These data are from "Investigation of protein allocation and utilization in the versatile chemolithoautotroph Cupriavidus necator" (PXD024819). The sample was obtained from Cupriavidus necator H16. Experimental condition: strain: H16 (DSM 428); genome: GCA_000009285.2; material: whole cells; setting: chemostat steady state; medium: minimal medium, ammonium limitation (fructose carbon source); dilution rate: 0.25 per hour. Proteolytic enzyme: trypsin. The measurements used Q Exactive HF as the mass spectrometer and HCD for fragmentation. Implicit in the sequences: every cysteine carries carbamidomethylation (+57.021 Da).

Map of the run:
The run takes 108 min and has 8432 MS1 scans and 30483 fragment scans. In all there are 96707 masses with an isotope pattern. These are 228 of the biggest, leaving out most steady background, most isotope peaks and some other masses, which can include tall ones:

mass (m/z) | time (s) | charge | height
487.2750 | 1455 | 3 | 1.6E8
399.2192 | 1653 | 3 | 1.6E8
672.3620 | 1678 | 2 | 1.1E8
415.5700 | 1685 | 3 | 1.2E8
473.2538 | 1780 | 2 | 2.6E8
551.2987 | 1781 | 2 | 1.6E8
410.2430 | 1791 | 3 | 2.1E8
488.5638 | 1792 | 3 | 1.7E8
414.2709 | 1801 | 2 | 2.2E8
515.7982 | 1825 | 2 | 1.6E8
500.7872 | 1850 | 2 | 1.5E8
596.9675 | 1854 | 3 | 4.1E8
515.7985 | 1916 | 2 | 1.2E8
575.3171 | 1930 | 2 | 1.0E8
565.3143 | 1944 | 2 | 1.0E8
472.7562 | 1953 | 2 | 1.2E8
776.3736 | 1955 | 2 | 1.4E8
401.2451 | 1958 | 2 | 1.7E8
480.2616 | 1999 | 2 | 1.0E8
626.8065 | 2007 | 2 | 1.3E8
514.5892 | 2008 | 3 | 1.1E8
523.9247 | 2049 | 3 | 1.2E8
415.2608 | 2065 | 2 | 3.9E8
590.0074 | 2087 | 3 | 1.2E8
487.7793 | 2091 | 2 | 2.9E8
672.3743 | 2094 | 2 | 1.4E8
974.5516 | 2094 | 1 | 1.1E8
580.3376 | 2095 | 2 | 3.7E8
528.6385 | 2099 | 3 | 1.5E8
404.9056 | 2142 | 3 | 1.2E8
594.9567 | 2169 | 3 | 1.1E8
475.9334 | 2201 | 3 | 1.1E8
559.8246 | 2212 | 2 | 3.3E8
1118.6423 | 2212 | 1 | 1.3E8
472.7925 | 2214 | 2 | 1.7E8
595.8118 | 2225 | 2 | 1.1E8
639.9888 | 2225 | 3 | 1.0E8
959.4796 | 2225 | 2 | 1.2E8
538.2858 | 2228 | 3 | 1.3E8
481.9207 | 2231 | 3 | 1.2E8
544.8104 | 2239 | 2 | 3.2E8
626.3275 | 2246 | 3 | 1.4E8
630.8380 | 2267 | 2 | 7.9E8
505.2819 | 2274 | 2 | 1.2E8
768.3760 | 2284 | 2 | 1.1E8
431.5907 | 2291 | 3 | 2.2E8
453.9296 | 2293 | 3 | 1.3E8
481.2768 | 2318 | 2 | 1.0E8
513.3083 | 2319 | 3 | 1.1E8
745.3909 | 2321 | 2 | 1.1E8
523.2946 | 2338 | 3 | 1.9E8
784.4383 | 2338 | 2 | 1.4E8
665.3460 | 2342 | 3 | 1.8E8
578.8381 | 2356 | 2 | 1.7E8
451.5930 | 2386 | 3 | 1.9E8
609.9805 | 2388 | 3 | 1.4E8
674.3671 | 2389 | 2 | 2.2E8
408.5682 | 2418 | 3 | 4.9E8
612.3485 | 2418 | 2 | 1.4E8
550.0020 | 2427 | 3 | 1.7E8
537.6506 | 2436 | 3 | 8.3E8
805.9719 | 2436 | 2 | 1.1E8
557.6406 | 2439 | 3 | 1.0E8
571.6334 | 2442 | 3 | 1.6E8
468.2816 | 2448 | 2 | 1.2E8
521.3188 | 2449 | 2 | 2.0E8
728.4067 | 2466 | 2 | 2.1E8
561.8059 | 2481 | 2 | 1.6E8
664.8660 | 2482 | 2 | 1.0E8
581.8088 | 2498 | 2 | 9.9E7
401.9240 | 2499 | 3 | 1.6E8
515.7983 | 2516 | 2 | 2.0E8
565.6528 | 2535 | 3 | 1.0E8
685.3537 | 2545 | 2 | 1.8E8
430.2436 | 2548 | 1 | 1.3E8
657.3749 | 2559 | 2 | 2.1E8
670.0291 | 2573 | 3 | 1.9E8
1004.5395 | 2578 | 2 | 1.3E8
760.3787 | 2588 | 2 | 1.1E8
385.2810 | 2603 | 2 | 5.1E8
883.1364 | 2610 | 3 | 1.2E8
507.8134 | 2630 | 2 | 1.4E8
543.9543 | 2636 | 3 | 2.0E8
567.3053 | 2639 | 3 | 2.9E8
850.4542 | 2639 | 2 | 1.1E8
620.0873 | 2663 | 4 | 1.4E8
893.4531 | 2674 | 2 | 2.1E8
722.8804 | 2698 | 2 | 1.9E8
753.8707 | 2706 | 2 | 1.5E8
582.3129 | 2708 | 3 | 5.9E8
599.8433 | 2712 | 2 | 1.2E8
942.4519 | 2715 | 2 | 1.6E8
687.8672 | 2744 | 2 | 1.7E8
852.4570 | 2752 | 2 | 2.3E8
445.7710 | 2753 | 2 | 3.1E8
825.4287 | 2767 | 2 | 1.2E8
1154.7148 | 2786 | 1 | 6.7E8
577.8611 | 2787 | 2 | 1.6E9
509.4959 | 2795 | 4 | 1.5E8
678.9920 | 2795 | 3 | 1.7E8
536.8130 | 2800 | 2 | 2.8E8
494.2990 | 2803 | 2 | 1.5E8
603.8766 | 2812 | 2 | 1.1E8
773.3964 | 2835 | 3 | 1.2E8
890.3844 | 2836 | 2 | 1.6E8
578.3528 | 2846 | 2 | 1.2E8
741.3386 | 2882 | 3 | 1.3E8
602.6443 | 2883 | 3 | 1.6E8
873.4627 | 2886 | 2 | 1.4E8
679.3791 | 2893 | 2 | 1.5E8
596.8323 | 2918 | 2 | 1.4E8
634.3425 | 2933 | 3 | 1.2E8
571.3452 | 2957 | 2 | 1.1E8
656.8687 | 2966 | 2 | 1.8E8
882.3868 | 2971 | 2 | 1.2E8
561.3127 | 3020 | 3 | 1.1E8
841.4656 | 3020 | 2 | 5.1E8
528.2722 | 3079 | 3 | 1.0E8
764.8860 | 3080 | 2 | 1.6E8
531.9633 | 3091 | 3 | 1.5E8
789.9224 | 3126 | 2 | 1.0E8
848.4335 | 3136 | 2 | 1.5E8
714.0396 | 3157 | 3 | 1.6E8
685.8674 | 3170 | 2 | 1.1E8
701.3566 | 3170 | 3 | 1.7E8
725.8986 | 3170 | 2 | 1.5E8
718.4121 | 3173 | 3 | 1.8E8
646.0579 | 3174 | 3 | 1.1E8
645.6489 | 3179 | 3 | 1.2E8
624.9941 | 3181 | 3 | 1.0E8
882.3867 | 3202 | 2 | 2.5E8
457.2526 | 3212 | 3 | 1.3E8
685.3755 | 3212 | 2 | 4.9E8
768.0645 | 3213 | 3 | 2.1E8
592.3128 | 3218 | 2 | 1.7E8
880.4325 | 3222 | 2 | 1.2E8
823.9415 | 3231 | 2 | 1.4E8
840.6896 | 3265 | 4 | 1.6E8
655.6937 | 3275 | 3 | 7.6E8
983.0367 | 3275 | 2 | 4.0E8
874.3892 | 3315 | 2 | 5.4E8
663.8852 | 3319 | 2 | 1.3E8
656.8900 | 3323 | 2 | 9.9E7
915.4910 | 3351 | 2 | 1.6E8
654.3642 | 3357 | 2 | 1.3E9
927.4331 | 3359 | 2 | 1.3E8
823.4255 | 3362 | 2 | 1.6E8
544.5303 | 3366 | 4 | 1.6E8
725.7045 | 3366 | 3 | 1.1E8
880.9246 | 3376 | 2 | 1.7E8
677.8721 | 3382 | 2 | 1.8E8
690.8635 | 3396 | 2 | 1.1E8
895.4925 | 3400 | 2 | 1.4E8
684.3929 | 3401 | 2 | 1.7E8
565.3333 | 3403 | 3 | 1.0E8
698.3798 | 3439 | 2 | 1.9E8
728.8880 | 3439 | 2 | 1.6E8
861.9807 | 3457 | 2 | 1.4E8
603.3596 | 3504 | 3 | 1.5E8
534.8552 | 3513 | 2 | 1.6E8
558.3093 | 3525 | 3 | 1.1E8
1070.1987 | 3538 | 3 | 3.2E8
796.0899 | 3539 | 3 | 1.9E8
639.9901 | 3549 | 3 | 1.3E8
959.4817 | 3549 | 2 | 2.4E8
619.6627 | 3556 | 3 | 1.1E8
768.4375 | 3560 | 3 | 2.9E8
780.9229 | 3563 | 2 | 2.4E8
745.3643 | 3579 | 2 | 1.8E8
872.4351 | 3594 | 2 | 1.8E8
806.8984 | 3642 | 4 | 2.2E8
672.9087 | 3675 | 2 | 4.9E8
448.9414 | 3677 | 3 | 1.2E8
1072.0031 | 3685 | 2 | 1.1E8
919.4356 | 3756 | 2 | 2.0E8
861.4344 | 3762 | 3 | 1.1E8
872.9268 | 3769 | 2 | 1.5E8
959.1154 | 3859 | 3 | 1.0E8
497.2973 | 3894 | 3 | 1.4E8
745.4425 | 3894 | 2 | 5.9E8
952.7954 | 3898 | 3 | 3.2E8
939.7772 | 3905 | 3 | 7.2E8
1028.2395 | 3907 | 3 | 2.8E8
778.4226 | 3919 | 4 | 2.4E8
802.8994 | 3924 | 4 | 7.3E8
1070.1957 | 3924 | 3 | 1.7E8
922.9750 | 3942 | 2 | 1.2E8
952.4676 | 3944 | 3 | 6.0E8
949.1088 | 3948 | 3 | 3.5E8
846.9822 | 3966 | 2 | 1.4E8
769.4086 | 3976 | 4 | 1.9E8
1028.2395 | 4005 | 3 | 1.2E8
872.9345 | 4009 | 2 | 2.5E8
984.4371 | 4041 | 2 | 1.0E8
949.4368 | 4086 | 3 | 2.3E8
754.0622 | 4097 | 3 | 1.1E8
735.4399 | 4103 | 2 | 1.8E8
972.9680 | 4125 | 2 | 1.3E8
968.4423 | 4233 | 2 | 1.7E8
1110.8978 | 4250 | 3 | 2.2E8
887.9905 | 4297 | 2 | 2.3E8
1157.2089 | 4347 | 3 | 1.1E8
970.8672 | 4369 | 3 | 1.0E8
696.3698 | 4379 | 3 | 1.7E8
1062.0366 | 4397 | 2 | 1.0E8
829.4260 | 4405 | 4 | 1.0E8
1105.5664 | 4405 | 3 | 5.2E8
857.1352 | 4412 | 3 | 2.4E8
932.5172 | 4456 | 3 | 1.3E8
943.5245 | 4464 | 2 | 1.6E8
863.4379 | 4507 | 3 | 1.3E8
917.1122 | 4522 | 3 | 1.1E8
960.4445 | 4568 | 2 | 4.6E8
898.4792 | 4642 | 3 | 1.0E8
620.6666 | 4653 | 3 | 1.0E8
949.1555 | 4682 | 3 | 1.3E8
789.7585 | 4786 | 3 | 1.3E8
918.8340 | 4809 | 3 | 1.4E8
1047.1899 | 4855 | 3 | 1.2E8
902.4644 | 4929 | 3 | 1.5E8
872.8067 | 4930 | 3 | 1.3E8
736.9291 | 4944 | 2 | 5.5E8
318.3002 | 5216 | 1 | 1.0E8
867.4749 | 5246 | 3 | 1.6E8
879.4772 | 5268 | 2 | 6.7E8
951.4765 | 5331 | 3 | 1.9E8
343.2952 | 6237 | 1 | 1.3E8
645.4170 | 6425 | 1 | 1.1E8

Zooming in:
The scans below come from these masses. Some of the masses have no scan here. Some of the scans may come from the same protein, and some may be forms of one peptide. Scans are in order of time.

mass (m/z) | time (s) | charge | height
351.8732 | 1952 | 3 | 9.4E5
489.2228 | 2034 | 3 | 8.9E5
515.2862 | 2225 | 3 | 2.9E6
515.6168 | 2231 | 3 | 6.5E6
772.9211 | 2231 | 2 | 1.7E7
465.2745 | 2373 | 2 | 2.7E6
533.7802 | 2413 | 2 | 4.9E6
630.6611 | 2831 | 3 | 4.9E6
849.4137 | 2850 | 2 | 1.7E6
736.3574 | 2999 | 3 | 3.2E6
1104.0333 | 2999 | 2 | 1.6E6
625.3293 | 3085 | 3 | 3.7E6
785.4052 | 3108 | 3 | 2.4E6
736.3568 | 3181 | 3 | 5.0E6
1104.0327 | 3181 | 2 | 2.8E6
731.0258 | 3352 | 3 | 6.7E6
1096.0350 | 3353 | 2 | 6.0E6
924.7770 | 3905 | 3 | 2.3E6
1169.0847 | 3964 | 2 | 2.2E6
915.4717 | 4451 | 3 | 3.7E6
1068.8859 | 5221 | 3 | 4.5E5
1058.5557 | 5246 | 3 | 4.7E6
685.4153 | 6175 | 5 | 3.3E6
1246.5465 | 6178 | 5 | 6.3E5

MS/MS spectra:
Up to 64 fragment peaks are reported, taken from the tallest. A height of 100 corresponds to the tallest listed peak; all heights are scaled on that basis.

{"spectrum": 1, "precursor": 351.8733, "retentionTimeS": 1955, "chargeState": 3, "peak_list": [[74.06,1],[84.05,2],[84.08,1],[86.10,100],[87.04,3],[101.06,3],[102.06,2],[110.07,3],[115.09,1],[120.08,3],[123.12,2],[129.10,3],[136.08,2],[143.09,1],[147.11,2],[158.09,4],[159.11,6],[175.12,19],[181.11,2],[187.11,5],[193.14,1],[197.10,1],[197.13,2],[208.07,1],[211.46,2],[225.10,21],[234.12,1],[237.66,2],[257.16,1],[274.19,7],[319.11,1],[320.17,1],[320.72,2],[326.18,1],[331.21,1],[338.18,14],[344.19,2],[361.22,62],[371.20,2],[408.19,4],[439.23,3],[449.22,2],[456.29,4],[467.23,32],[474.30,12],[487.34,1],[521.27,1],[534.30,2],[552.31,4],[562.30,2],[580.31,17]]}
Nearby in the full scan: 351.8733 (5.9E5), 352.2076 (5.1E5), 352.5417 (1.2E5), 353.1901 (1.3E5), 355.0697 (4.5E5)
Proposed peptide: SHIELLSVR (confidence 99%)
Matched peaks: 84.05 (imm(E-18)), 86.10 (imm(L/I)), 102.06 (imm(E)), 110.07 (imm(H)), 158.09 (y1-17), 159.11 (SV-28 internal), 175.12 (y1), 181.11 (y3^2+), 187.11 (SV internal), 197.10 (a2), 225.10 (b2), 234.12 (b4^2+), 237.66 (y4^2+), 257.16 (y2-17), 274.19 (y2), 320.17 (b3-18), 338.18 (b3), 344.19 (y3-17), 361.22 (y3), 439.23 (a4), 449.22 (b4-18), 456.29 (y4-18), 467.23 (b4), 474.30 (y4), 552.31 (a5), 562.30 (b5-18), 580.31 (b5)

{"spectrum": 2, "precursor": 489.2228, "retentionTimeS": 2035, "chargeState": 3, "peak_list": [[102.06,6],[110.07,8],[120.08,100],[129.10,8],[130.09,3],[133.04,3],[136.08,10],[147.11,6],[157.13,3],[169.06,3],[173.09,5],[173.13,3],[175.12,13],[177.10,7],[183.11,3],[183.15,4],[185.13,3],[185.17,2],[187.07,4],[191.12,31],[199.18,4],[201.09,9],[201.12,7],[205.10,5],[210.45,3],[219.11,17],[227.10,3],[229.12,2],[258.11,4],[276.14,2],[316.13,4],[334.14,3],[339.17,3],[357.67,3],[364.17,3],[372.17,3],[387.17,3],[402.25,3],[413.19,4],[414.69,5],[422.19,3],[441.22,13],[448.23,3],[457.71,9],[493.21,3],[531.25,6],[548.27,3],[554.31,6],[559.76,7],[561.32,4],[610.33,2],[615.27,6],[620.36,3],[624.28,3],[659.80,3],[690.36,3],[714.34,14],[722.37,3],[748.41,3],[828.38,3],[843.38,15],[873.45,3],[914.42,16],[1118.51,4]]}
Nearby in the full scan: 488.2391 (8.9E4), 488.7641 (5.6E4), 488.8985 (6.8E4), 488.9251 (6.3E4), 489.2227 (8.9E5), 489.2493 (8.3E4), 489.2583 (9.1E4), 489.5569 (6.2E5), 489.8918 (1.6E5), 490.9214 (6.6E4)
Proposed peptide: FAEGFAECLHER (confidence 99%)
Matched peaks: 102.06 (imm(E)), 110.07 (imm(H)), 120.08 (imm(F)), 133.04 (imm(C(cam))), 169.06 (EG-18 internal), 173.09 (AE-28 internal), 175.12 (y1), 177.10 (GF-28 internal), 187.07 (EG internal), 191.12 (a2), 201.09 (AE internal), 205.10 (GF internal), 219.11 (b2), 258.11 (AEG internal), 276.14 (GFA internal), 316.13 (EGF-18 internal), 334.14 (EGF internal), 357.67 (y5^2+), 387.17 (b4-18), 413.19 (y6-18^2+), 422.19 (y6^2+), 441.22 (y3), 457.71 (y7^2+), 531.25 (y8^2+), 554.31 (y4), 559.76 (y9^2+), 615.27 (y10-18^2+), 624.28 (y10^2+), 659.80 (y11^2+), 714.34 (y5), 843.38 (y6), 914.42 (y7), 1118.51 (y9)

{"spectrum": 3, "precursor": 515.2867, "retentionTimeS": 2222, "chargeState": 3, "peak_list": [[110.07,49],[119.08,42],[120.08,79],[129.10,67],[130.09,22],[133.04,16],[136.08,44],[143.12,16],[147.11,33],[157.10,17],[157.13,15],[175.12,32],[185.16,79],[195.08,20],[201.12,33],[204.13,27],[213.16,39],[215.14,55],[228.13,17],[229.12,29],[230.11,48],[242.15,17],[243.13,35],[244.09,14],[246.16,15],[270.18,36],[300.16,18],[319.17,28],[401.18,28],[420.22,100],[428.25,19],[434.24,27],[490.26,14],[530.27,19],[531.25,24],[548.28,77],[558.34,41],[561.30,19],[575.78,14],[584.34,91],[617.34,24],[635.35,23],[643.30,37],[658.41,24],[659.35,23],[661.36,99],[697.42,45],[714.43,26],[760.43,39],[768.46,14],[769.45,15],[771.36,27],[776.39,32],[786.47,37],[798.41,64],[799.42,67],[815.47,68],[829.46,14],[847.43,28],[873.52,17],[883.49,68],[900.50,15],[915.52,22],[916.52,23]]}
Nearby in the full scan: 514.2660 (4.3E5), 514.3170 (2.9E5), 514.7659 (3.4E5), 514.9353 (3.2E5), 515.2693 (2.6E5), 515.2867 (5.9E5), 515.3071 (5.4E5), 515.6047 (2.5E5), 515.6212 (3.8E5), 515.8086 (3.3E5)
Proposed peptide: KLADGVIADLQTSGR (confidence 99%)
Matched peaks: 175.12 (y1), 244.09 (ADG internal), 270.18 (GVI internal), 300.16 (LAD internal), 319.17 (y3), 420.22 (y4), 428.25 (b4), 530.27 (y5-18), 531.25 (y5-17), 548.28 (y5), 584.34 (b6), 661.36 (y6), 697.42 (b7), 768.46 (b8), 776.39 (y7), 847.43 (y8), 883.49 (b9)

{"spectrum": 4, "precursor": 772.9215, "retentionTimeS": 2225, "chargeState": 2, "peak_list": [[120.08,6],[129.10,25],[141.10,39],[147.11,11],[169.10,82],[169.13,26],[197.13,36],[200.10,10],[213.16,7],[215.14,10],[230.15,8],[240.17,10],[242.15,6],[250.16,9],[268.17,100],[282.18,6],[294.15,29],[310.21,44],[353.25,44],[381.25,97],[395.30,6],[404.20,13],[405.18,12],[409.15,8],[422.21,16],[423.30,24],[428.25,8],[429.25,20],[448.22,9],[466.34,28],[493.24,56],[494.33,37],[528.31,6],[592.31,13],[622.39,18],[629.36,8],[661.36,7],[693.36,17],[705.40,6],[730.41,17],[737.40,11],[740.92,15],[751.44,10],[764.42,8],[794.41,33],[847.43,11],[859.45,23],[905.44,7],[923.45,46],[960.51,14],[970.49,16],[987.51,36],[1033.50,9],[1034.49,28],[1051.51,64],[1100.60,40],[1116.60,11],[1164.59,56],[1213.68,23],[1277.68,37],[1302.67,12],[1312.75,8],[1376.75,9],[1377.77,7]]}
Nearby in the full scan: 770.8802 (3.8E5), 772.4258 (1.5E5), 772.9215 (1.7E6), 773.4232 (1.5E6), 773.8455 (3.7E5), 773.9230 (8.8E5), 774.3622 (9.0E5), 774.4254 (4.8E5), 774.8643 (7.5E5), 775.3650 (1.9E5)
Proposed peptide: APVLLQETTVAQM(ox)K (confidence 90%)
Matched peaks: 129.10 (y1-18), 141.10 (a2), 147.11 (y1), 169.10 (b2), 169.13 (PV-28 internal), 197.13 (PV internal), 200.10 (AQ internal), 213.16 (VL internal), 230.15 (y2-64), 240.17 (a3), 242.15 (LQ internal), 250.16 (b3-18), 268.17 (b3), 294.15 (y2), 310.21 (PVL internal), 353.25 (a4), 381.25 (b4), 404.20 (y3-18), 405.18 (y3-17), 422.21 (y3), 423.30 (PVLL internal), 429.25 (y4-64), 466.34 (a5), 493.24 (y4), 494.33 (b5), 528.31 (y5-64), 592.31 (y5), 622.39 (b6), 629.36 (y6-64), 693.36 (y6), 705.40 (y13-64^2+), 730.41 (y7-64), 737.40 (y13^2+), 740.92 (precursor-64^2+), 751.44 (b7), 794.41 (y7), 859.45 (y8-64), 905.44 (y8-18), 923.45 (y8), 987.51 (y9-64), 1033.50 (y9-18), 1034.49 (y9-17), 1051.51 (y9), 1100.60 (y10-64), 1164.59 (y10), 1213.68 (y11-64), 1277.68 (y11), 1312.75 (y12-64), 1376.75 (y12)

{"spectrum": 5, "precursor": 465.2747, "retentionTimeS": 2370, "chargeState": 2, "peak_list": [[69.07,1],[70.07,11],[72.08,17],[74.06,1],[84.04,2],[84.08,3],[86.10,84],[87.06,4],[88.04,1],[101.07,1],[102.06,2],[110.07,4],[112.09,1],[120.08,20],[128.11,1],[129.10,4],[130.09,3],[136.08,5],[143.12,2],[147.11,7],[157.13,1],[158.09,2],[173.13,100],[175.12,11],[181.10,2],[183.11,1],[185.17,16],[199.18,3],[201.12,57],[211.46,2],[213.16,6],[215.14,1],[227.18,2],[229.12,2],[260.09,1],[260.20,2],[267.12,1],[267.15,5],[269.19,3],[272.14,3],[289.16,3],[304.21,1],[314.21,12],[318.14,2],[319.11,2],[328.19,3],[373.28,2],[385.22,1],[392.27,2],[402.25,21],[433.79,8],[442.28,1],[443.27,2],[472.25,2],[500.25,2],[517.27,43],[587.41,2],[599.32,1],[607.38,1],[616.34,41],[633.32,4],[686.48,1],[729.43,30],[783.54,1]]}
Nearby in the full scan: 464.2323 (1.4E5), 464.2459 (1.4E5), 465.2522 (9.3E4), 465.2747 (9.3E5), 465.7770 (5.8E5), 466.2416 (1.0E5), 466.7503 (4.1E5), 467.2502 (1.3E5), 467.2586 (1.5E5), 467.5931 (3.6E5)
Proposed peptide: SLLVDINR (confidence 99%)
Matched peaks: 72.08 (imm(V)), 86.10 (imm(L/I)), 87.06 (imm(N)), 88.04 (imm(D)), 112.09 (imm(R-17)), 158.09 (y1-17), 173.13 (a2), 175.12 (y1), 183.11 (b2-18), 185.17 (LV-28 internal), 199.18 (LL-28 internal), 201.12 (b2), 213.16 (LV internal), 227.18 (LL internal), 229.12 (DI internal), 272.14 (y2-17), 289.16 (y2), 314.21 (b3), 328.19 (LVD internal), 385.22 (y3-17), 402.25 (y3), 500.25 (y4-17), 517.27 (y4), 599.32 (y5-17), 616.34 (y5), 729.43 (y6)
Likely interfering peptide: M(ox)PVTILLK, 2+, precursor 465.79. Ions: 147.11 (y1), 260.20 (y2), 373.28 (y3), 587.41 (y5), 686.48 (y6), 783.54 (y7)

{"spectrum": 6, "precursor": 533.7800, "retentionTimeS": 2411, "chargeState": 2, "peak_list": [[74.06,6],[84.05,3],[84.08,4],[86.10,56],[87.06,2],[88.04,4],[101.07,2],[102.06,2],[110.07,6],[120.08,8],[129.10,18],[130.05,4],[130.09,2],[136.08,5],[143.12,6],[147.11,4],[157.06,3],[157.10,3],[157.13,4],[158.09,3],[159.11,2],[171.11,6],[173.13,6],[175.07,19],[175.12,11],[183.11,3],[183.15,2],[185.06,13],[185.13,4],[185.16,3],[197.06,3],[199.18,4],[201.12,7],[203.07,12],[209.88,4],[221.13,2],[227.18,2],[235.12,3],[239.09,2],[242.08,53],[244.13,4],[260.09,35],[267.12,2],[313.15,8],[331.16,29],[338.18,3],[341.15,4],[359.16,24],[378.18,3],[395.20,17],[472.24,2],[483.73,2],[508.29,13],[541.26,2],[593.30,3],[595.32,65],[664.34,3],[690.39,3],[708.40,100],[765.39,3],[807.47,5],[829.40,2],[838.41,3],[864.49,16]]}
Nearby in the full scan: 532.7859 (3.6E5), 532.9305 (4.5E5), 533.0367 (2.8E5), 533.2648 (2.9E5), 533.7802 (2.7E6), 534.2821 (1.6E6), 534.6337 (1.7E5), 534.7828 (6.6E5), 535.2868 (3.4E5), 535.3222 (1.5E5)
Proposed peptide: DSGVISLGYR (confidence 99%)
Matched peaks: 86.10 (imm(L/I)), 88.04 (a1), 129.10 (GV-28 internal), 136.08 (imm(Y)), 143.12 (LG-28 internal), 157.10 (GV internal), 158.09 (y1-17), 171.11 (LG internal), 173.13 (IS-28 internal), 175.07 (a2), 175.12 (y1), 183.11 (IS-18 internal), 185.06 (b2-18), 201.12 (IS internal), 203.07 (b2), 242.08 (b3-18), 244.13 (SGV internal), 260.09 (b3), 331.16 (a4), 338.18 (y2), 341.15 (b4-18), 359.16 (b4), 378.18 (y3-17), 395.20 (y3), 472.24 (b5), 508.29 (y4), 541.26 (b6-18), 595.32 (y5), 690.39 (y6-18), 708.40 (y6), 807.47 (y7), 864.49 (y8)

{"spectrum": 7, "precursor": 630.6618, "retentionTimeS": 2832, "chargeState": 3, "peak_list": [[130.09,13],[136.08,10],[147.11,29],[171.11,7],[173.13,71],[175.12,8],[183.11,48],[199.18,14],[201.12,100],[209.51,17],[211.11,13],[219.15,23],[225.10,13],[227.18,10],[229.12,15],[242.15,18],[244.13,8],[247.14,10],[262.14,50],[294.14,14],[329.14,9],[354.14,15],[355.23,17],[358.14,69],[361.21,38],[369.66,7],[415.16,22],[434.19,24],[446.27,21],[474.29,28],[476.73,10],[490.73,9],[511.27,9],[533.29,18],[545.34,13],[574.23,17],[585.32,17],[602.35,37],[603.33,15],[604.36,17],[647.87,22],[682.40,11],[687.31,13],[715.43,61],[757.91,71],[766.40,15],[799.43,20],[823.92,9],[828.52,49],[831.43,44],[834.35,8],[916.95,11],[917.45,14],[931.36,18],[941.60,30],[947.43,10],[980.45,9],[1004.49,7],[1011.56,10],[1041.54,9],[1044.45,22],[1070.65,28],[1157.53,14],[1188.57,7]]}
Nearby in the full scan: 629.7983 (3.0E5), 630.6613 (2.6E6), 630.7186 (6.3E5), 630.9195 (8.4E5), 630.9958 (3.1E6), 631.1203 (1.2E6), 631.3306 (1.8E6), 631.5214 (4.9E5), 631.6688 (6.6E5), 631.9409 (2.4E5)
Proposed peptide: EVM(ox)GYSHEILLQIVDK (confidence 99%)
Matched peaks: 130.09 (y1-17), 136.08 (imm(Y)), 147.11 (y1), 199.18 (IL-28 internal), 201.12 (a2), 211.11 (b2-18), 225.10 (SH internal), 227.18 (IL internal), 229.12 (b2), 242.15 (LQ internal), 244.13 (y2-18), 262.14 (y2), 354.14 (SHE internal), 355.23 (LLQ internal), 358.14 (b3-18), 361.21 (y3), 415.16 (b4-18), 474.29 (y4), 585.32 (y5-17), 602.35 (y5), 604.36 (y10^2+), 647.87 (y11^2+), 715.43 (y6), 757.91 (y13^2+), 799.43 (y14-64^2+), 828.52 (y7), 831.43 (y14^2+), 931.36 (b8-18), 941.60 (y8), 1044.45 (b9-18), 1070.65 (y9), 1157.53 (b10-18)

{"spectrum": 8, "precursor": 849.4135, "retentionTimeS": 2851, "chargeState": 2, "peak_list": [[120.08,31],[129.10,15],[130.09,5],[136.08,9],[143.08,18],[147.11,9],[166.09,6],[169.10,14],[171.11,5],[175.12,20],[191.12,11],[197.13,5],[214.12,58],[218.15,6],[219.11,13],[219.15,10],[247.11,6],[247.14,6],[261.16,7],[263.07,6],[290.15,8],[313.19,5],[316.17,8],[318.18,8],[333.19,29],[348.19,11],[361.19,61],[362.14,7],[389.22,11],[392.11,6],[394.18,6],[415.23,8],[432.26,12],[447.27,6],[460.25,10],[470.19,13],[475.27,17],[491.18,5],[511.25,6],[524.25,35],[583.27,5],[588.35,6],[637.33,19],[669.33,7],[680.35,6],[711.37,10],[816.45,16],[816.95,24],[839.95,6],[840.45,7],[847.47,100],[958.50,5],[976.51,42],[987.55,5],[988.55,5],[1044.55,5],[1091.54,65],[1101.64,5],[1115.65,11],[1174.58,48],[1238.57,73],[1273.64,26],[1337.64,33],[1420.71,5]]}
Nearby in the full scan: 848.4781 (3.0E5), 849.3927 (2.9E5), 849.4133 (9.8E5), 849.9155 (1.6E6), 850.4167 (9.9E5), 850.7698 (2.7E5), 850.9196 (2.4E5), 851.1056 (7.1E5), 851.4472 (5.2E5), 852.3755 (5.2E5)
Proposed peptide: AAAFVM(ox)DEPLLYGER (confidence 99%)
Matched peaks: 120.08 (imm(F)), 136.08 (imm(Y)), 143.08 (b2), 175.12 (y1), 191.12 (AF-28 internal), 214.12 (b3), 219.11 (AF internal), 219.15 (FV-28 internal), 247.11 (VM(ox) internal), 247.14 (FV internal), 263.07 (M(ox)D internal), 290.15 (AAF internal), 318.18 (AFV internal), 333.19 (a4), 361.19 (b4), 362.14 (VM(ox)D internal), 389.22 (AAFV internal), 392.11 (M(ox)DE internal), 394.18 (FVM(ox) internal), 415.23 (y7-18^2+), 432.26 (a5), 460.25 (b5), 491.18 (VM(ox)DE internal), 524.25 (y4), 637.33 (y5), 669.33 (y11^2+), 847.47 (y7), 958.50 (y8-18), 976.51 (y8), 1091.54 (y9), 1174.58 (b11), 1238.57 (y10), 1273.64 (y11-64), 1337.64 (b12), 1420.71 (y12-64)

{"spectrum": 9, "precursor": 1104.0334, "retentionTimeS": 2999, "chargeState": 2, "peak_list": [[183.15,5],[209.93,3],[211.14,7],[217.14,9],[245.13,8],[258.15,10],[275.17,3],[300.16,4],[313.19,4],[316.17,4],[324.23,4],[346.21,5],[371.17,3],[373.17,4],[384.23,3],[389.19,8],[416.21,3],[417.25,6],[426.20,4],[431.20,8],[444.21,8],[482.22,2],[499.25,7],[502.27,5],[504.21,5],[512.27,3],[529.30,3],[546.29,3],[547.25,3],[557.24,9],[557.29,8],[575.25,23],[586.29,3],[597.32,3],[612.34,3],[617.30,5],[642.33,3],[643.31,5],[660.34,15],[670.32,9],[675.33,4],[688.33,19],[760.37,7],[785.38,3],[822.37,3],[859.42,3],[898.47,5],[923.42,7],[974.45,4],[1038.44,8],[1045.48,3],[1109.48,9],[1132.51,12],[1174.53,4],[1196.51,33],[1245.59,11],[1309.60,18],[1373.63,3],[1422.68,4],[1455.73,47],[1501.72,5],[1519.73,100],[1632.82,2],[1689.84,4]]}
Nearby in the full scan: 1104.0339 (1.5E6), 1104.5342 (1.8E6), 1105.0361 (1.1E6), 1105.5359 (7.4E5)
Proposed peptide: MLADSGLPIISADTM(ox)EEAAQK (confidence 99%)
Matched peaks: 183.15 (LP-28 internal), 211.14 (LP internal), 217.14 (a2), 245.13 (b2), 258.15 (y2-17), 275.17 (y2), 300.16 (LAD internal), 316.17 (b3), 324.23 (LPI internal), 346.21 (y3), 373.17 (DSGL internal), 417.25 (y4), 431.20 (b4), 546.29 (y5), 547.25 (a6), 557.24 (b6-18), 575.25 (b6), 597.32 (PIISAD internal), 660.34 (a7), 670.32 (b7-18), 675.33 (y6), 688.33 (b7), 760.37 (y14^2+), 785.38 (b8), 822.37 (y7), 859.42 (y8-64), 898.47 (b9), 923.42 (y8), 974.45 (y9-64), 1038.44 (y9), 1045.48 (y10-64), 1109.48 (y10), 1132.51 (y11-64), 1196.51 (y11), 1245.59 (y12-64), 1309.60 (y12), 1422.68 (y13), 1455.73 (y14-64), 1501.72 (y14-18), 1519.73 (y14), 1632.82 (y15), 1689.84 (y16)

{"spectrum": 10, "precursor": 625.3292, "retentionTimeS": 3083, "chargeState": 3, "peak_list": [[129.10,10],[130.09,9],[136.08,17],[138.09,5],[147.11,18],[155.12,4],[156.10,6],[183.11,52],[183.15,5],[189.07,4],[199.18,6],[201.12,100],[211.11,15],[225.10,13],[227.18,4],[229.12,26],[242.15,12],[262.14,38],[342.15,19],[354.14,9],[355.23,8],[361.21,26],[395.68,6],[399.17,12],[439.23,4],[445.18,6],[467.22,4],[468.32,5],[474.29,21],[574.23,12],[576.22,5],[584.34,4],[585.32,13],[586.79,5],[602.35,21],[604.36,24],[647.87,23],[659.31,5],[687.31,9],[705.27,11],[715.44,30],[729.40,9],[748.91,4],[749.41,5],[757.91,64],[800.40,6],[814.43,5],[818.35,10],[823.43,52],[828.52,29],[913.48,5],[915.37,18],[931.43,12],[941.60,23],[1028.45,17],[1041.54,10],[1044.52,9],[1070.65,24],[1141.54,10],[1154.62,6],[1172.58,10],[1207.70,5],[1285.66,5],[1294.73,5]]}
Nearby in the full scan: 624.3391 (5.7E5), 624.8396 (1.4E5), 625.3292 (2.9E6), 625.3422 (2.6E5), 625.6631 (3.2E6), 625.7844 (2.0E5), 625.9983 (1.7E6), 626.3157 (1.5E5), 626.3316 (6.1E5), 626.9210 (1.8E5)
Relative to scan 7, this peptide measures about 16.00 Da lighter. The peaks in common include scan 7's y5, y6, y7, y8, y9, y10^2+, y11^2+ and y13^2+. Moved by the same mass, divided by the ion's charge: scan 7's y14^2+ to 823.43.
Proposed peptide: EVMGYSHEILLQIVDK (confidence 99%)
Matched peaks: 129.10 (y1-18), 130.09 (y1-17), 136.08 (imm(Y)), 147.11 (y1), 189.07 (MG internal), 199.18 (IL-28 internal), 201.12 (a2), 211.11 (b2-18), 225.10 (SH internal), 227.18 (IL internal), 229.12 (b2), 242.15 (LQ internal), 262.14 (y2), 342.15 (b3-18), 354.14 (SHE internal), 355.23 (LLQ internal), 361.21 (y3), 399.17 (b4-18), 445.18 (GYSH internal), 467.22 (SHEI internal), 468.32 (ILLQ internal), 474.29 (y4), 584.34 (y5-18), 585.32 (y5-17), 602.35 (y5), 604.36 (y10^2+), 647.87 (y11^2+), 715.44 (y6), 729.40 (y12^2+), 748.91 (y13-18^2+), 749.41 (y13-18^2+ isotope), 757.91 (y13^2+), 814.43 (y14-18^2+), 823.43 (y14^2+), 828.52 (y7), 915.37 (b8-18), 941.60 (y8), 1028.45 (b9-18), 1070.65 (y9), 1141.54 (b10-18), 1207.70 (y10), 1294.73 (y11)

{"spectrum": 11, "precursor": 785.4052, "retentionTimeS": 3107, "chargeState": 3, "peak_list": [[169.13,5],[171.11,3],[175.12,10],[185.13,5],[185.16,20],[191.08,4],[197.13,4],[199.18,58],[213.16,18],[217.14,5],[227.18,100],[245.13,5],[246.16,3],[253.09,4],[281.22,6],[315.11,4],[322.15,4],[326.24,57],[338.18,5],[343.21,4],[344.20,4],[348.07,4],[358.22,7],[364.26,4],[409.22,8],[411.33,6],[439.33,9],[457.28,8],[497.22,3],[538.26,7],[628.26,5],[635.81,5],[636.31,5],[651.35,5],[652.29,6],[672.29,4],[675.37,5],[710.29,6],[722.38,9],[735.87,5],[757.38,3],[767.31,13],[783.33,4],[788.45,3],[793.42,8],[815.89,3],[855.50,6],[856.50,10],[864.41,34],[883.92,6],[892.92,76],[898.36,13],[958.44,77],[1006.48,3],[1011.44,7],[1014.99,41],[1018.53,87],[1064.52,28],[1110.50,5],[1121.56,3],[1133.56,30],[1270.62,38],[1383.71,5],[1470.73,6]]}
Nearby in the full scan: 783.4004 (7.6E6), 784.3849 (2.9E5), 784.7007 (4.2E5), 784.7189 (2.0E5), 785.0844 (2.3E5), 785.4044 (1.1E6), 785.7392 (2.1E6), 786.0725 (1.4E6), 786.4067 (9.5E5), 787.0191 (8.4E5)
Proposed peptide: LLVIMGPCSIHDPQAALEYAR (confidence 99%)
Matched peaks: 175.12 (y1), 185.13 (AL internal), 185.16 (LV-28 internal), 199.18 (a2), 213.16 (LV internal), 217.14 (IM-28 internal), 227.18 (b2), 245.13 (IM internal), 246.16 (y2), 253.09 (HD internal), 315.11 (GPC internal), 326.24 (b3), 338.18 (SIH internal), 344.20 (VIM internal), 409.22 (y3), 411.33 (a4), 439.33 (b4), 457.28 (LVIM internal), 538.26 (y4), 635.81 (y11^2+), 636.31 (y11^2+ isotope), 651.35 (y5), 710.29 (PCSIHD internal), 722.38 (y6), 735.87 (y13^2+), 793.42 (y7), 815.89 (y14^2+), 864.41 (y15^2+), 883.92 (y16-18^2+), 892.92 (y16^2+), 958.44 (y17^2+), 1006.48 (y18-17^2+), 1014.99 (y18^2+), 1018.53 (y9), 1064.52 (y19^2+), 1133.56 (y10), 1270.62 (y11), 1383.71 (y12), 1470.73 (y13)

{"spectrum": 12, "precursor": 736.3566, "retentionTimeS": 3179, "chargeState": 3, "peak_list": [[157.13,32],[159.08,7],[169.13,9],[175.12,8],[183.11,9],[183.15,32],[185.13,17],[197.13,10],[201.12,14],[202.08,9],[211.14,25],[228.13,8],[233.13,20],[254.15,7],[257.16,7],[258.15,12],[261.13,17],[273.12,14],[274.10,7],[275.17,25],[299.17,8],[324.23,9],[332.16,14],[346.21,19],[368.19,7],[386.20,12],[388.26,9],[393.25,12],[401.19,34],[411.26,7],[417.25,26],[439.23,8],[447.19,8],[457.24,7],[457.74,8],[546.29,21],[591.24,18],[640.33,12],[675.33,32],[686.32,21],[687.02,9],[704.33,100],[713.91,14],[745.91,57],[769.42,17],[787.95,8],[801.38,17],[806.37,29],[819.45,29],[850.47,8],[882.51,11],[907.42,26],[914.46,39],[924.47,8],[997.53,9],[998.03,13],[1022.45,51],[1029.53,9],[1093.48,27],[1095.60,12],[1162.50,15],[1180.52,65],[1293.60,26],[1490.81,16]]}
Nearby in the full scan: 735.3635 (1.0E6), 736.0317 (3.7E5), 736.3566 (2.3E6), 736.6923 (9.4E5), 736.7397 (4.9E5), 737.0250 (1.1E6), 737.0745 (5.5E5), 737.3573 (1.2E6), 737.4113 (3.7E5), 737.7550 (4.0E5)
Same neutral mass as scan 9, in a different charge state, but 3 min later. A modification may sit on another residue here, which would move the fragments between the two sites. Recurring here: scan 9's y2, y3, y4, y5 and y6.
Proposed peptide: M(ox)LADSGLPIISADTMEEAAQK (confidence 99%)
Matched peaks: 159.08 (SA internal), 183.11 (IS-18 internal), 183.15 (LP-28 internal), 197.13 (b2-64), 201.12 (IS internal), 211.14 (LP internal), 233.13 (a2), 257.16 (y2-18), 258.15 (y2-17), 261.13 (b2), 274.10 (ADS internal), 275.17 (y2), 324.23 (LPI internal), 332.16 (b3), 346.21 (y3), 411.26 (PIIS internal), 417.25 (y4), 447.19 (b4), 546.29 (y5), 591.24 (b6), 640.33 (b7-64), 675.33 (y6), 686.32 (b7-18), 704.33 (b7), 801.38 (b8), 806.37 (y7), 850.47 (b9-64), 907.42 (y8), 914.46 (b9), 1022.45 (y9), 1093.48 (y10), 1162.50 (y11-18), 1180.52 (y11), 1293.60 (y12)
Likely interfering peptide: AINSAIFPGIQGGPLM(ox)HVIAGK, 3+, precursor 736.41. Ions: 185.13 (b2), 299.17 (b3), 386.20 (b4), 388.26 (y4), 457.24 (b5), 1095.60 (y11), 1490.81 (y15)

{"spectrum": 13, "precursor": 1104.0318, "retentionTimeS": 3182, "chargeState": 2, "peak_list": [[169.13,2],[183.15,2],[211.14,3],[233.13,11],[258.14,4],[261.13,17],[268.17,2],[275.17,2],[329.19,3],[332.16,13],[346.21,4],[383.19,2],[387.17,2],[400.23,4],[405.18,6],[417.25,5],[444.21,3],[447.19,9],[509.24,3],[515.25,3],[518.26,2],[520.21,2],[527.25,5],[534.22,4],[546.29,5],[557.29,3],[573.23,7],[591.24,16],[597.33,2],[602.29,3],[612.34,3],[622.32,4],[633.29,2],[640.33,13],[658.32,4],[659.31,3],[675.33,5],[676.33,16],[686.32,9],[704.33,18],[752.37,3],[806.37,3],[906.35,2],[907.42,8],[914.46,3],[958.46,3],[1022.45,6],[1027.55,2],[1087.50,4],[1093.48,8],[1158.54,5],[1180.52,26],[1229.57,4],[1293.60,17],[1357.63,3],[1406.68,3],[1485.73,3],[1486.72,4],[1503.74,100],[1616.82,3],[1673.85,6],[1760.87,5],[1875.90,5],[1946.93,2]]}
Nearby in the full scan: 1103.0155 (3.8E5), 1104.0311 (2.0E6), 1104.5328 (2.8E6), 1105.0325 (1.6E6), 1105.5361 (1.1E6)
The same neutral mass as scan 12, in a different charge state and at about the same time. The peaks in common include scan 12's y5, y6, y7, y8, y9, y10, y11 and y12.
Proposed peptide: M(ox)LADSGLPIISADTMEEAAQK (confidence 99%)
Matched peaks: 183.15 (LP-28 internal), 211.14 (LP internal), 233.13 (a2), 258.14 (y2-17), 261.13 (b2), 268.17 (b3-64), 275.17 (y2), 332.16 (b3), 346.21 (y3), 383.19 (b4-64), 417.25 (y4), 447.19 (b4), 527.25 (b6-64), 534.22 (b5), 546.29 (y5), 573.23 (b6-18), 591.24 (b6), 597.33 (PIISAD internal), 640.33 (b7-64), 675.33 (y6), 676.33 (a7), 686.32 (b7-18), 704.33 (b7), 752.37 (y14^2+), 806.37 (y7), 907.42 (y8), 914.46 (b9), 1022.45 (y9), 1027.55 (b10), 1093.48 (y10), 1180.52 (y11), 1293.60 (y12), 1406.68 (y13), 1485.73 (y14-18), 1486.72 (y14-18 isotope), 1503.74 (y14), 1616.82 (y15), 1673.85 (y16), 1760.87 (y17), 1875.90 (y18), 1946.93 (y19)

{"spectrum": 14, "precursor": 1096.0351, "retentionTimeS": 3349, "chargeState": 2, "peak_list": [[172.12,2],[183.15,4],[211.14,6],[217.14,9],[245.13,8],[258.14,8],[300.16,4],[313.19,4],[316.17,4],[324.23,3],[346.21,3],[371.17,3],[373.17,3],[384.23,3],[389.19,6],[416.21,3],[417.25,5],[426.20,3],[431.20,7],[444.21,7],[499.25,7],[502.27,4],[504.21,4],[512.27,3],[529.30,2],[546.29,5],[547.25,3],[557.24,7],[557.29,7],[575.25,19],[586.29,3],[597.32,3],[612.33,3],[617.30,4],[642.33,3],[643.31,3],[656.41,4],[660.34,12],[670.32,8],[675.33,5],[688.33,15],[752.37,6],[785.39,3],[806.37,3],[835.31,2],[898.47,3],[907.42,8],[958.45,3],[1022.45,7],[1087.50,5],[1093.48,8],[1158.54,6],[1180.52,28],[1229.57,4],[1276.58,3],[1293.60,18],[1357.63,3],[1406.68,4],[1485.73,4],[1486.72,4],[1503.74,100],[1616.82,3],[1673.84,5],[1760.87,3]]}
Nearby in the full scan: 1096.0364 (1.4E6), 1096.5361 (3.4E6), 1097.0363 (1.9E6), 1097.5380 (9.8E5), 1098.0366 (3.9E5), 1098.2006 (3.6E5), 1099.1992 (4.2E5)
Against scan 12, this peptide measures about 15.99 Da lighter. Recurring here: scan 12's y5, y6, y7, y8, y9, y10, y11 and y12. Shifted by that mass: scan 12's b2 to 245.13, b3 to 316.17, b4 to 431.20, b6 to 575.25, b7 to 688.33.
Proposed peptide: MLADSGLPIISADTMEEAAQK (confidence 99%)
Matched peaks: 183.15 (LP-28 internal), 211.14 (LP internal), 217.14 (a2), 245.13 (b2), 258.14 (y2-17), 300.16 (LAD internal), 316.17 (b3), 324.23 (LPI internal), 346.21 (y3), 373.17 (DSGL internal), 417.25 (y4), 431.20 (b4), 546.29 (y5), 547.25 (a6), 557.24 (b6-18), 575.25 (b6), 597.32 (PIISAD internal), 660.34 (a7), 670.32 (b7-18), 675.33 (y6), 688.33 (b7), 752.37 (y14^2+), 785.39 (b8), 806.37 (y7), 898.47 (b9), 907.42 (y8), 1022.45 (y9), 1093.48 (y10), 1180.52 (y11), 1276.58 (y12-17), 1293.60 (y12), 1406.68 (y13), 1485.73 (y14-18), 1486.72 (y14-18 isotope), 1503.74 (y14), 1616.82 (y15), 1673.84 (y16), 1760.87 (y17)

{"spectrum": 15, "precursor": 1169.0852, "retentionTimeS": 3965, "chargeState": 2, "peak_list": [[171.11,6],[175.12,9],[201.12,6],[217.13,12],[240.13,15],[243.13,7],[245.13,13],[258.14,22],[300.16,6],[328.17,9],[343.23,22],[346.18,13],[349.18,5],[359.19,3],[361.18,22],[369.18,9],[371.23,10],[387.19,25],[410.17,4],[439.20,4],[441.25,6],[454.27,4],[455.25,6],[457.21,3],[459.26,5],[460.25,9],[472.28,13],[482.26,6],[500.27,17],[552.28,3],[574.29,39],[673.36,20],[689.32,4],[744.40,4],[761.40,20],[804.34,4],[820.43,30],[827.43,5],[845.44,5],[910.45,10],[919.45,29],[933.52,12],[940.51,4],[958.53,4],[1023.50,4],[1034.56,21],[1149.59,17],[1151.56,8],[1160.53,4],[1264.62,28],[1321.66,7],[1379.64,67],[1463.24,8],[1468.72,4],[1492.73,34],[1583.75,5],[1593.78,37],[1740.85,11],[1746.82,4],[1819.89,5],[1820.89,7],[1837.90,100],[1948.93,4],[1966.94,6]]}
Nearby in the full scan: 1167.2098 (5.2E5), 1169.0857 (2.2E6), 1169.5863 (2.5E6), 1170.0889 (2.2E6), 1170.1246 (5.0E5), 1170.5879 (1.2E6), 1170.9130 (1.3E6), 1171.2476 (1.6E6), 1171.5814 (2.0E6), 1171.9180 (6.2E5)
Proposed peptide: LSGLEPFTIDDDTLFVNVGER (confidence 99%)
Matched peaks: 171.11 (GL internal), 175.12 (y1), 201.12 (b2), 217.13 (PF-28 internal), 240.13 (b3-18), 243.13 (LE internal), 245.13 (PF internal), 258.14 (b3), 300.16 (GLE internal), 328.17 (PFT-18 internal), 343.23 (a4), 346.18 (PFT internal), 361.18 (y3), 371.23 (b4), 387.19 (SGLE internal), 459.26 (PFTI internal), 460.25 (y4), 472.28 (a5), 482.26 (b5-18), 500.27 (b5), 574.29 (y5), 673.36 (y6), 689.32 (PFTIDD internal), 744.40 (b7), 820.43 (y7), 827.43 (b8-18), 845.44 (b8), 910.45 (y16-18^2+), 919.45 (y16^2+), 933.52 (y8), 940.51 (b9-18), 958.53 (b9), 1034.56 (y9), 1149.59 (y10), 1264.62 (y11), 1379.64 (y12), 1492.73 (y13), 1593.78 (y14), 1740.85 (y15), 1819.89 (y16-18), 1820.89 (y16-18 isotope), 1837.90 (y16), 1948.93 (y17-18), 1966.94 (y17)

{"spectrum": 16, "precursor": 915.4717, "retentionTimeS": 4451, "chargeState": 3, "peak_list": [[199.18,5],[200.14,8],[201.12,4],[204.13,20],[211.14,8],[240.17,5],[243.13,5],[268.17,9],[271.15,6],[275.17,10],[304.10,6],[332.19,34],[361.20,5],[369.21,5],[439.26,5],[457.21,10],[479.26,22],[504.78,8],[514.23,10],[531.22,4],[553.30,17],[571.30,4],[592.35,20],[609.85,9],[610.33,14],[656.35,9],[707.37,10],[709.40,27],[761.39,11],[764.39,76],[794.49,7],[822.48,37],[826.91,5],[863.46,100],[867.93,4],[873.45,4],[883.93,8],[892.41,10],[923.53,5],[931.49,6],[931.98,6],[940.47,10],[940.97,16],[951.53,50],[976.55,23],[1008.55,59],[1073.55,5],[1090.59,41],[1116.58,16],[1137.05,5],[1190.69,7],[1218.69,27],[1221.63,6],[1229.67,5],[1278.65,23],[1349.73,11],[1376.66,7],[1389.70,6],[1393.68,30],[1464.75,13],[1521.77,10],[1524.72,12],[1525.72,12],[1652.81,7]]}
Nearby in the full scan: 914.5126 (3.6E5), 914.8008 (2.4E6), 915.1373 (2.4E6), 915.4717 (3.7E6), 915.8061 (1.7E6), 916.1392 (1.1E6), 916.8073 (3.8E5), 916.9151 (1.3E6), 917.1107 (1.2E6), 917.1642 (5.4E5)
Proposed peptide: GGRPIEVIEGPLMDGMNIVGDLFGAGK as its M+2 isotope (confidence 99%)
Matched peaks: 204.13 (y2), 211.14 (PI internal), 243.13 (IE internal), 268.17 (GPL internal), 271.15 (b3), 275.17 (y3), 304.10 (MDG internal), 332.19 (y4), 439.26 (PIEV internal), 457.21 (PLMD internal), 479.26 (y5), 504.78 (b10^2+), 514.23 (PLMDG internal), 553.30 (b11^2+), 592.35 (y6), 609.85 (b12^2+), 610.33 (b6), 707.37 (y7), 709.40 (b7), 761.39 (b15^2+), 764.39 (y8), 794.49 (a8), 822.48 (b8), 826.91 (b16^2+), 863.46 (y9), 867.93 (y17^2+), 883.93 (b17^2+), 923.53 (a9), 940.47 (b18^2+), 940.97 (b18^2+ isotope), 951.53 (b9), 976.55 (y10), 1008.55 (b10), 1090.59 (y11), 1190.69 (a12), 1218.69 (b12), 1221.63 (y12), 1278.65 (y13), 1349.73 (b13), 1393.68 (y14), 1464.75 (b14), 1521.77 (b15), 1524.72 (y15), 1525.72 (y15 isotope), 1652.81 (b16)

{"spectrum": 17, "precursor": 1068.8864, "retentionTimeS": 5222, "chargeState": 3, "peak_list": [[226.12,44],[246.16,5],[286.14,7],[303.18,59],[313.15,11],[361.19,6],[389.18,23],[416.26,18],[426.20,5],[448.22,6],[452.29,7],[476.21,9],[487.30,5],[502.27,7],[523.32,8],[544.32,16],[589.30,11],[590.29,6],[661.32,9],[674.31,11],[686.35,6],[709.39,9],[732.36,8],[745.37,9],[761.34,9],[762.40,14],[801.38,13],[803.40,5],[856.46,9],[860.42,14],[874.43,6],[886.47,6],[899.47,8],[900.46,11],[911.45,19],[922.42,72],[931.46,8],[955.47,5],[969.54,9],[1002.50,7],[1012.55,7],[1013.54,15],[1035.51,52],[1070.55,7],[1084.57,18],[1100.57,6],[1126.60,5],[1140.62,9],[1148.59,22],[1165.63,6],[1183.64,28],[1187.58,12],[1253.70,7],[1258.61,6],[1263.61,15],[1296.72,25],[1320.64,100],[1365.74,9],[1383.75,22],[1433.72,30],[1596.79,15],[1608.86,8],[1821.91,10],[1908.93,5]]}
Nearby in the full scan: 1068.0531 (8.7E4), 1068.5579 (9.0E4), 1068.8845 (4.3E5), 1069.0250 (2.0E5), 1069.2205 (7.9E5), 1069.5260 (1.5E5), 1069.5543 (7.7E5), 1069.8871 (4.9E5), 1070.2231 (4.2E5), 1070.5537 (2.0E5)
Proposed peptide: LGLPAAGEFLDVISPQYIGDLICW(diox)GAIGAR (confidence 90%)
Matched peaks: 226.12 (PQ internal), 246.16 (y2), 286.14 (IGD internal), 303.18 (y3), 313.15 (SPQ internal), 389.18 (PQY internal), 416.26 (y4), 426.20 (PAAGE internal), 452.29 (b5), 476.21 (SPQY internal), 487.30 (y5), 502.27 (PQYI internal), 523.32 (b6), 544.32 (y6), 674.31 (PQYIGD internal), 709.39 (b8), 745.37 (y7-17), 762.40 (y7), 856.46 (b9), 911.45 (y16^2+), 922.42 (y8), 969.54 (b10), 1002.50 (y18-18^2+), 1035.51 (y9), 1084.57 (b11), 1148.59 (y10), 1165.63 (b12-18), 1183.64 (b12), 1263.61 (y11), 1296.72 (b13), 1320.64 (y12), 1365.74 (b14-18), 1383.75 (b14), 1433.72 (y13), 1596.79 (y14), 1608.86 (b16), 1821.91 (y16), 1908.93 (y17)

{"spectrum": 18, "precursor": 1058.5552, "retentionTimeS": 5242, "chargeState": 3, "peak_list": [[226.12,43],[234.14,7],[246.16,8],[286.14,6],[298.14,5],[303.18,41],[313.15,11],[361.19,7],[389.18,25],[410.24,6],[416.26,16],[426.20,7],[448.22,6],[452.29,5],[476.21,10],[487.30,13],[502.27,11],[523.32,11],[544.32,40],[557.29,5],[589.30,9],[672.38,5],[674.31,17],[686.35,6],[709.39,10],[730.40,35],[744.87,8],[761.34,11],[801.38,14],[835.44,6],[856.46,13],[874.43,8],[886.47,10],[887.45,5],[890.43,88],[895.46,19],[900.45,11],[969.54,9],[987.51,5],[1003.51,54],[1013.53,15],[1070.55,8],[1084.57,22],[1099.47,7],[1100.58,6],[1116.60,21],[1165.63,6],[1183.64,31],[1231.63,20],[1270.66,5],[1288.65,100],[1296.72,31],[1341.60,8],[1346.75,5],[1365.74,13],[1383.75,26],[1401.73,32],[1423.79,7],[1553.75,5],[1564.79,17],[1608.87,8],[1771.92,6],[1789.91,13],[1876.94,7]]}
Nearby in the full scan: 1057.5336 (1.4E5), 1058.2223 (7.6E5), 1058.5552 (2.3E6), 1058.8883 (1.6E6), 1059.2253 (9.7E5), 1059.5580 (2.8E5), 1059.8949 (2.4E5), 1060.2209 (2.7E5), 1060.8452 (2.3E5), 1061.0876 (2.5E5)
Proposed peptide: LGLPAAGEFLDVISPQYIGDLICWGAIGAR as its M+1 isotope (confidence 99%)
Matched peaks: 226.12 (PQ internal), 246.16 (y2), 286.14 (IGD internal), 303.18 (y3), 313.15 (SPQ internal), 389.18 (PQY internal), 416.26 (y4), 426.20 (PAAGE internal), 452.29 (b5), 476.21 (SPQY internal), 487.30 (y5), 502.27 (PQYI internal), 523.32 (b6), 544.32 (y6), 674.31 (PQYIGD internal), 709.39 (b8), 730.40 (y7), 856.46 (b9), 890.43 (y8), 895.46 (y16^2+), 969.54 (b10), 1003.51 (y9), 1084.57 (b11), 1116.60 (y10), 1165.63 (b12-18), 1183.64 (b12), 1231.63 (y11), 1288.65 (y12), 1296.72 (b13), 1365.74 (b14-18), 1383.75 (b14), 1401.73 (y13), 1564.79 (y14), 1608.87 (b16), 1771.92 (b17), 1789.91 (y16), 1876.94 (y17)

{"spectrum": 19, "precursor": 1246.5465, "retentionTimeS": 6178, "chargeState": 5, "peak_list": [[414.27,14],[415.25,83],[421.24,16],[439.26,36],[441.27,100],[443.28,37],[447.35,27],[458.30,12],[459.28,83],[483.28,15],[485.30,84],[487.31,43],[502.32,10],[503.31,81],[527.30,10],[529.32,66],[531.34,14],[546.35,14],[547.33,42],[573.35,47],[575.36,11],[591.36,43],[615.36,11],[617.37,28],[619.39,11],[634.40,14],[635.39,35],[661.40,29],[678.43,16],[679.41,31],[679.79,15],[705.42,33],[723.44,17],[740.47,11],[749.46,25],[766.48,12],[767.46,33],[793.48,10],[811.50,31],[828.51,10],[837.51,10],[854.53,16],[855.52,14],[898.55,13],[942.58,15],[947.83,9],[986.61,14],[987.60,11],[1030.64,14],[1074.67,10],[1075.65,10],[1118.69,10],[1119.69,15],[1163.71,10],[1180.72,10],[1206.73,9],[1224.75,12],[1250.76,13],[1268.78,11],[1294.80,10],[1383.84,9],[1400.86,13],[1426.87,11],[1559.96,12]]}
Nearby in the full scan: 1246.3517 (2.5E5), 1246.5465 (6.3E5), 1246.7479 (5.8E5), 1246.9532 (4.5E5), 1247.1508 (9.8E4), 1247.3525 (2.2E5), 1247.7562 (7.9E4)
Proposed peptide: no reliable match

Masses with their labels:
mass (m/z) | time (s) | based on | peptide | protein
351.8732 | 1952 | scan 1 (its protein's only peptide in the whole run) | SHIELLSVR | PHG110 (rests on one peptide)
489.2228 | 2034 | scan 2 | FAEGFAECLHER | metH
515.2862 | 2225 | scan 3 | KLADGVIADLQTSGR | ABC-type transporter, periplasmic component: PAAT family (Q0KDK3)
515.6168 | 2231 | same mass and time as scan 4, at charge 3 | APVLLQETTVAQM(ox)K | -
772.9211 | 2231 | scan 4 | APVLLQETTVAQM(ox)K | -
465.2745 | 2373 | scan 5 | SLLVDINR | aroG2
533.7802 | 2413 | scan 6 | DSGVISLGYR | ABC-type transporter, periplasmic component: PAAT family (Q0KDK3)
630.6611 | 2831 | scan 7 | EVM(ox)GYSHEILLQIVDK | ABC-type transporter, periplasmic component: PAAT family (Q0KDK3)
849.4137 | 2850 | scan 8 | AAAFVM(ox)DEPLLYGER | ABC-type transporter, periplasmic component: PAAT family (Q0KDK3)
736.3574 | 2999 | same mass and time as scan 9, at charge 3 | MLADSGLPIISADTM(ox)EEAAQK | sucC
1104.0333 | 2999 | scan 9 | MLADSGLPIISADTM(ox)EEAAQK | sucC
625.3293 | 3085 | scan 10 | EVMGYSHEILLQIVDK | ABC-type transporter, periplasmic component: PAAT family (Q0KDK3)
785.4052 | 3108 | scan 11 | LLVIMGPCSIHDPQAALEYAR | aroG2
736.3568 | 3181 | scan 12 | M(ox)LADSGLPIISADTMEEAAQK | sucC
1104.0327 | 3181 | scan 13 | M(ox)LADSGLPIISADTMEEAAQK | sucC
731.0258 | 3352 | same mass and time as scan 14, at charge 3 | MLADSGLPIISADTMEEAAQK | sucC
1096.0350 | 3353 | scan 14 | MLADSGLPIISADTMEEAAQK | sucC
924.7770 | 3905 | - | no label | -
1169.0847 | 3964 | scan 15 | LSGLEPFTIDDDTLFVNVGER | metH
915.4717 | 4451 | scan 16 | GGRPIEVIEGPLMDGMNIVGDLFGAGK as its M+2 isotope | metH
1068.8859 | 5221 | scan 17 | LGLPAAGEFLDVISPQYIGDLICW(diox)GAIGAR | aroG2
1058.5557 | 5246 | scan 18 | LGLPAAGEFLDVISPQYIGDLICWGAIGAR as its M+1 isotope | aroG2
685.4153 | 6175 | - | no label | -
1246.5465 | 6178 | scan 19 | no label | -

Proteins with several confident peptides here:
- Scans 2, 15 and 16: 3 peptides of Methionine synthase (metH, Q0KFB8). These scans cover residues 13-33, 363-389 and 789-800 of its 915 residues.
- Scans 3, 6, 7, 8 and 10: 4 peptides of ABC-type transporter, periplasmic component: PAAT family (H16_A0771, Q0KDK3). These scans cover residues 40-49, 62-77, 200-214 and 248-262 of its 303 residues.
- Scans 5, 11, 17 and 18: 3 peptides of Phospho-2-dehydro-3-deoxyheptonate aldolase (aroG2, Q0K2A7). These scans cover residues 75-95 and 149-186 of its 378 residues.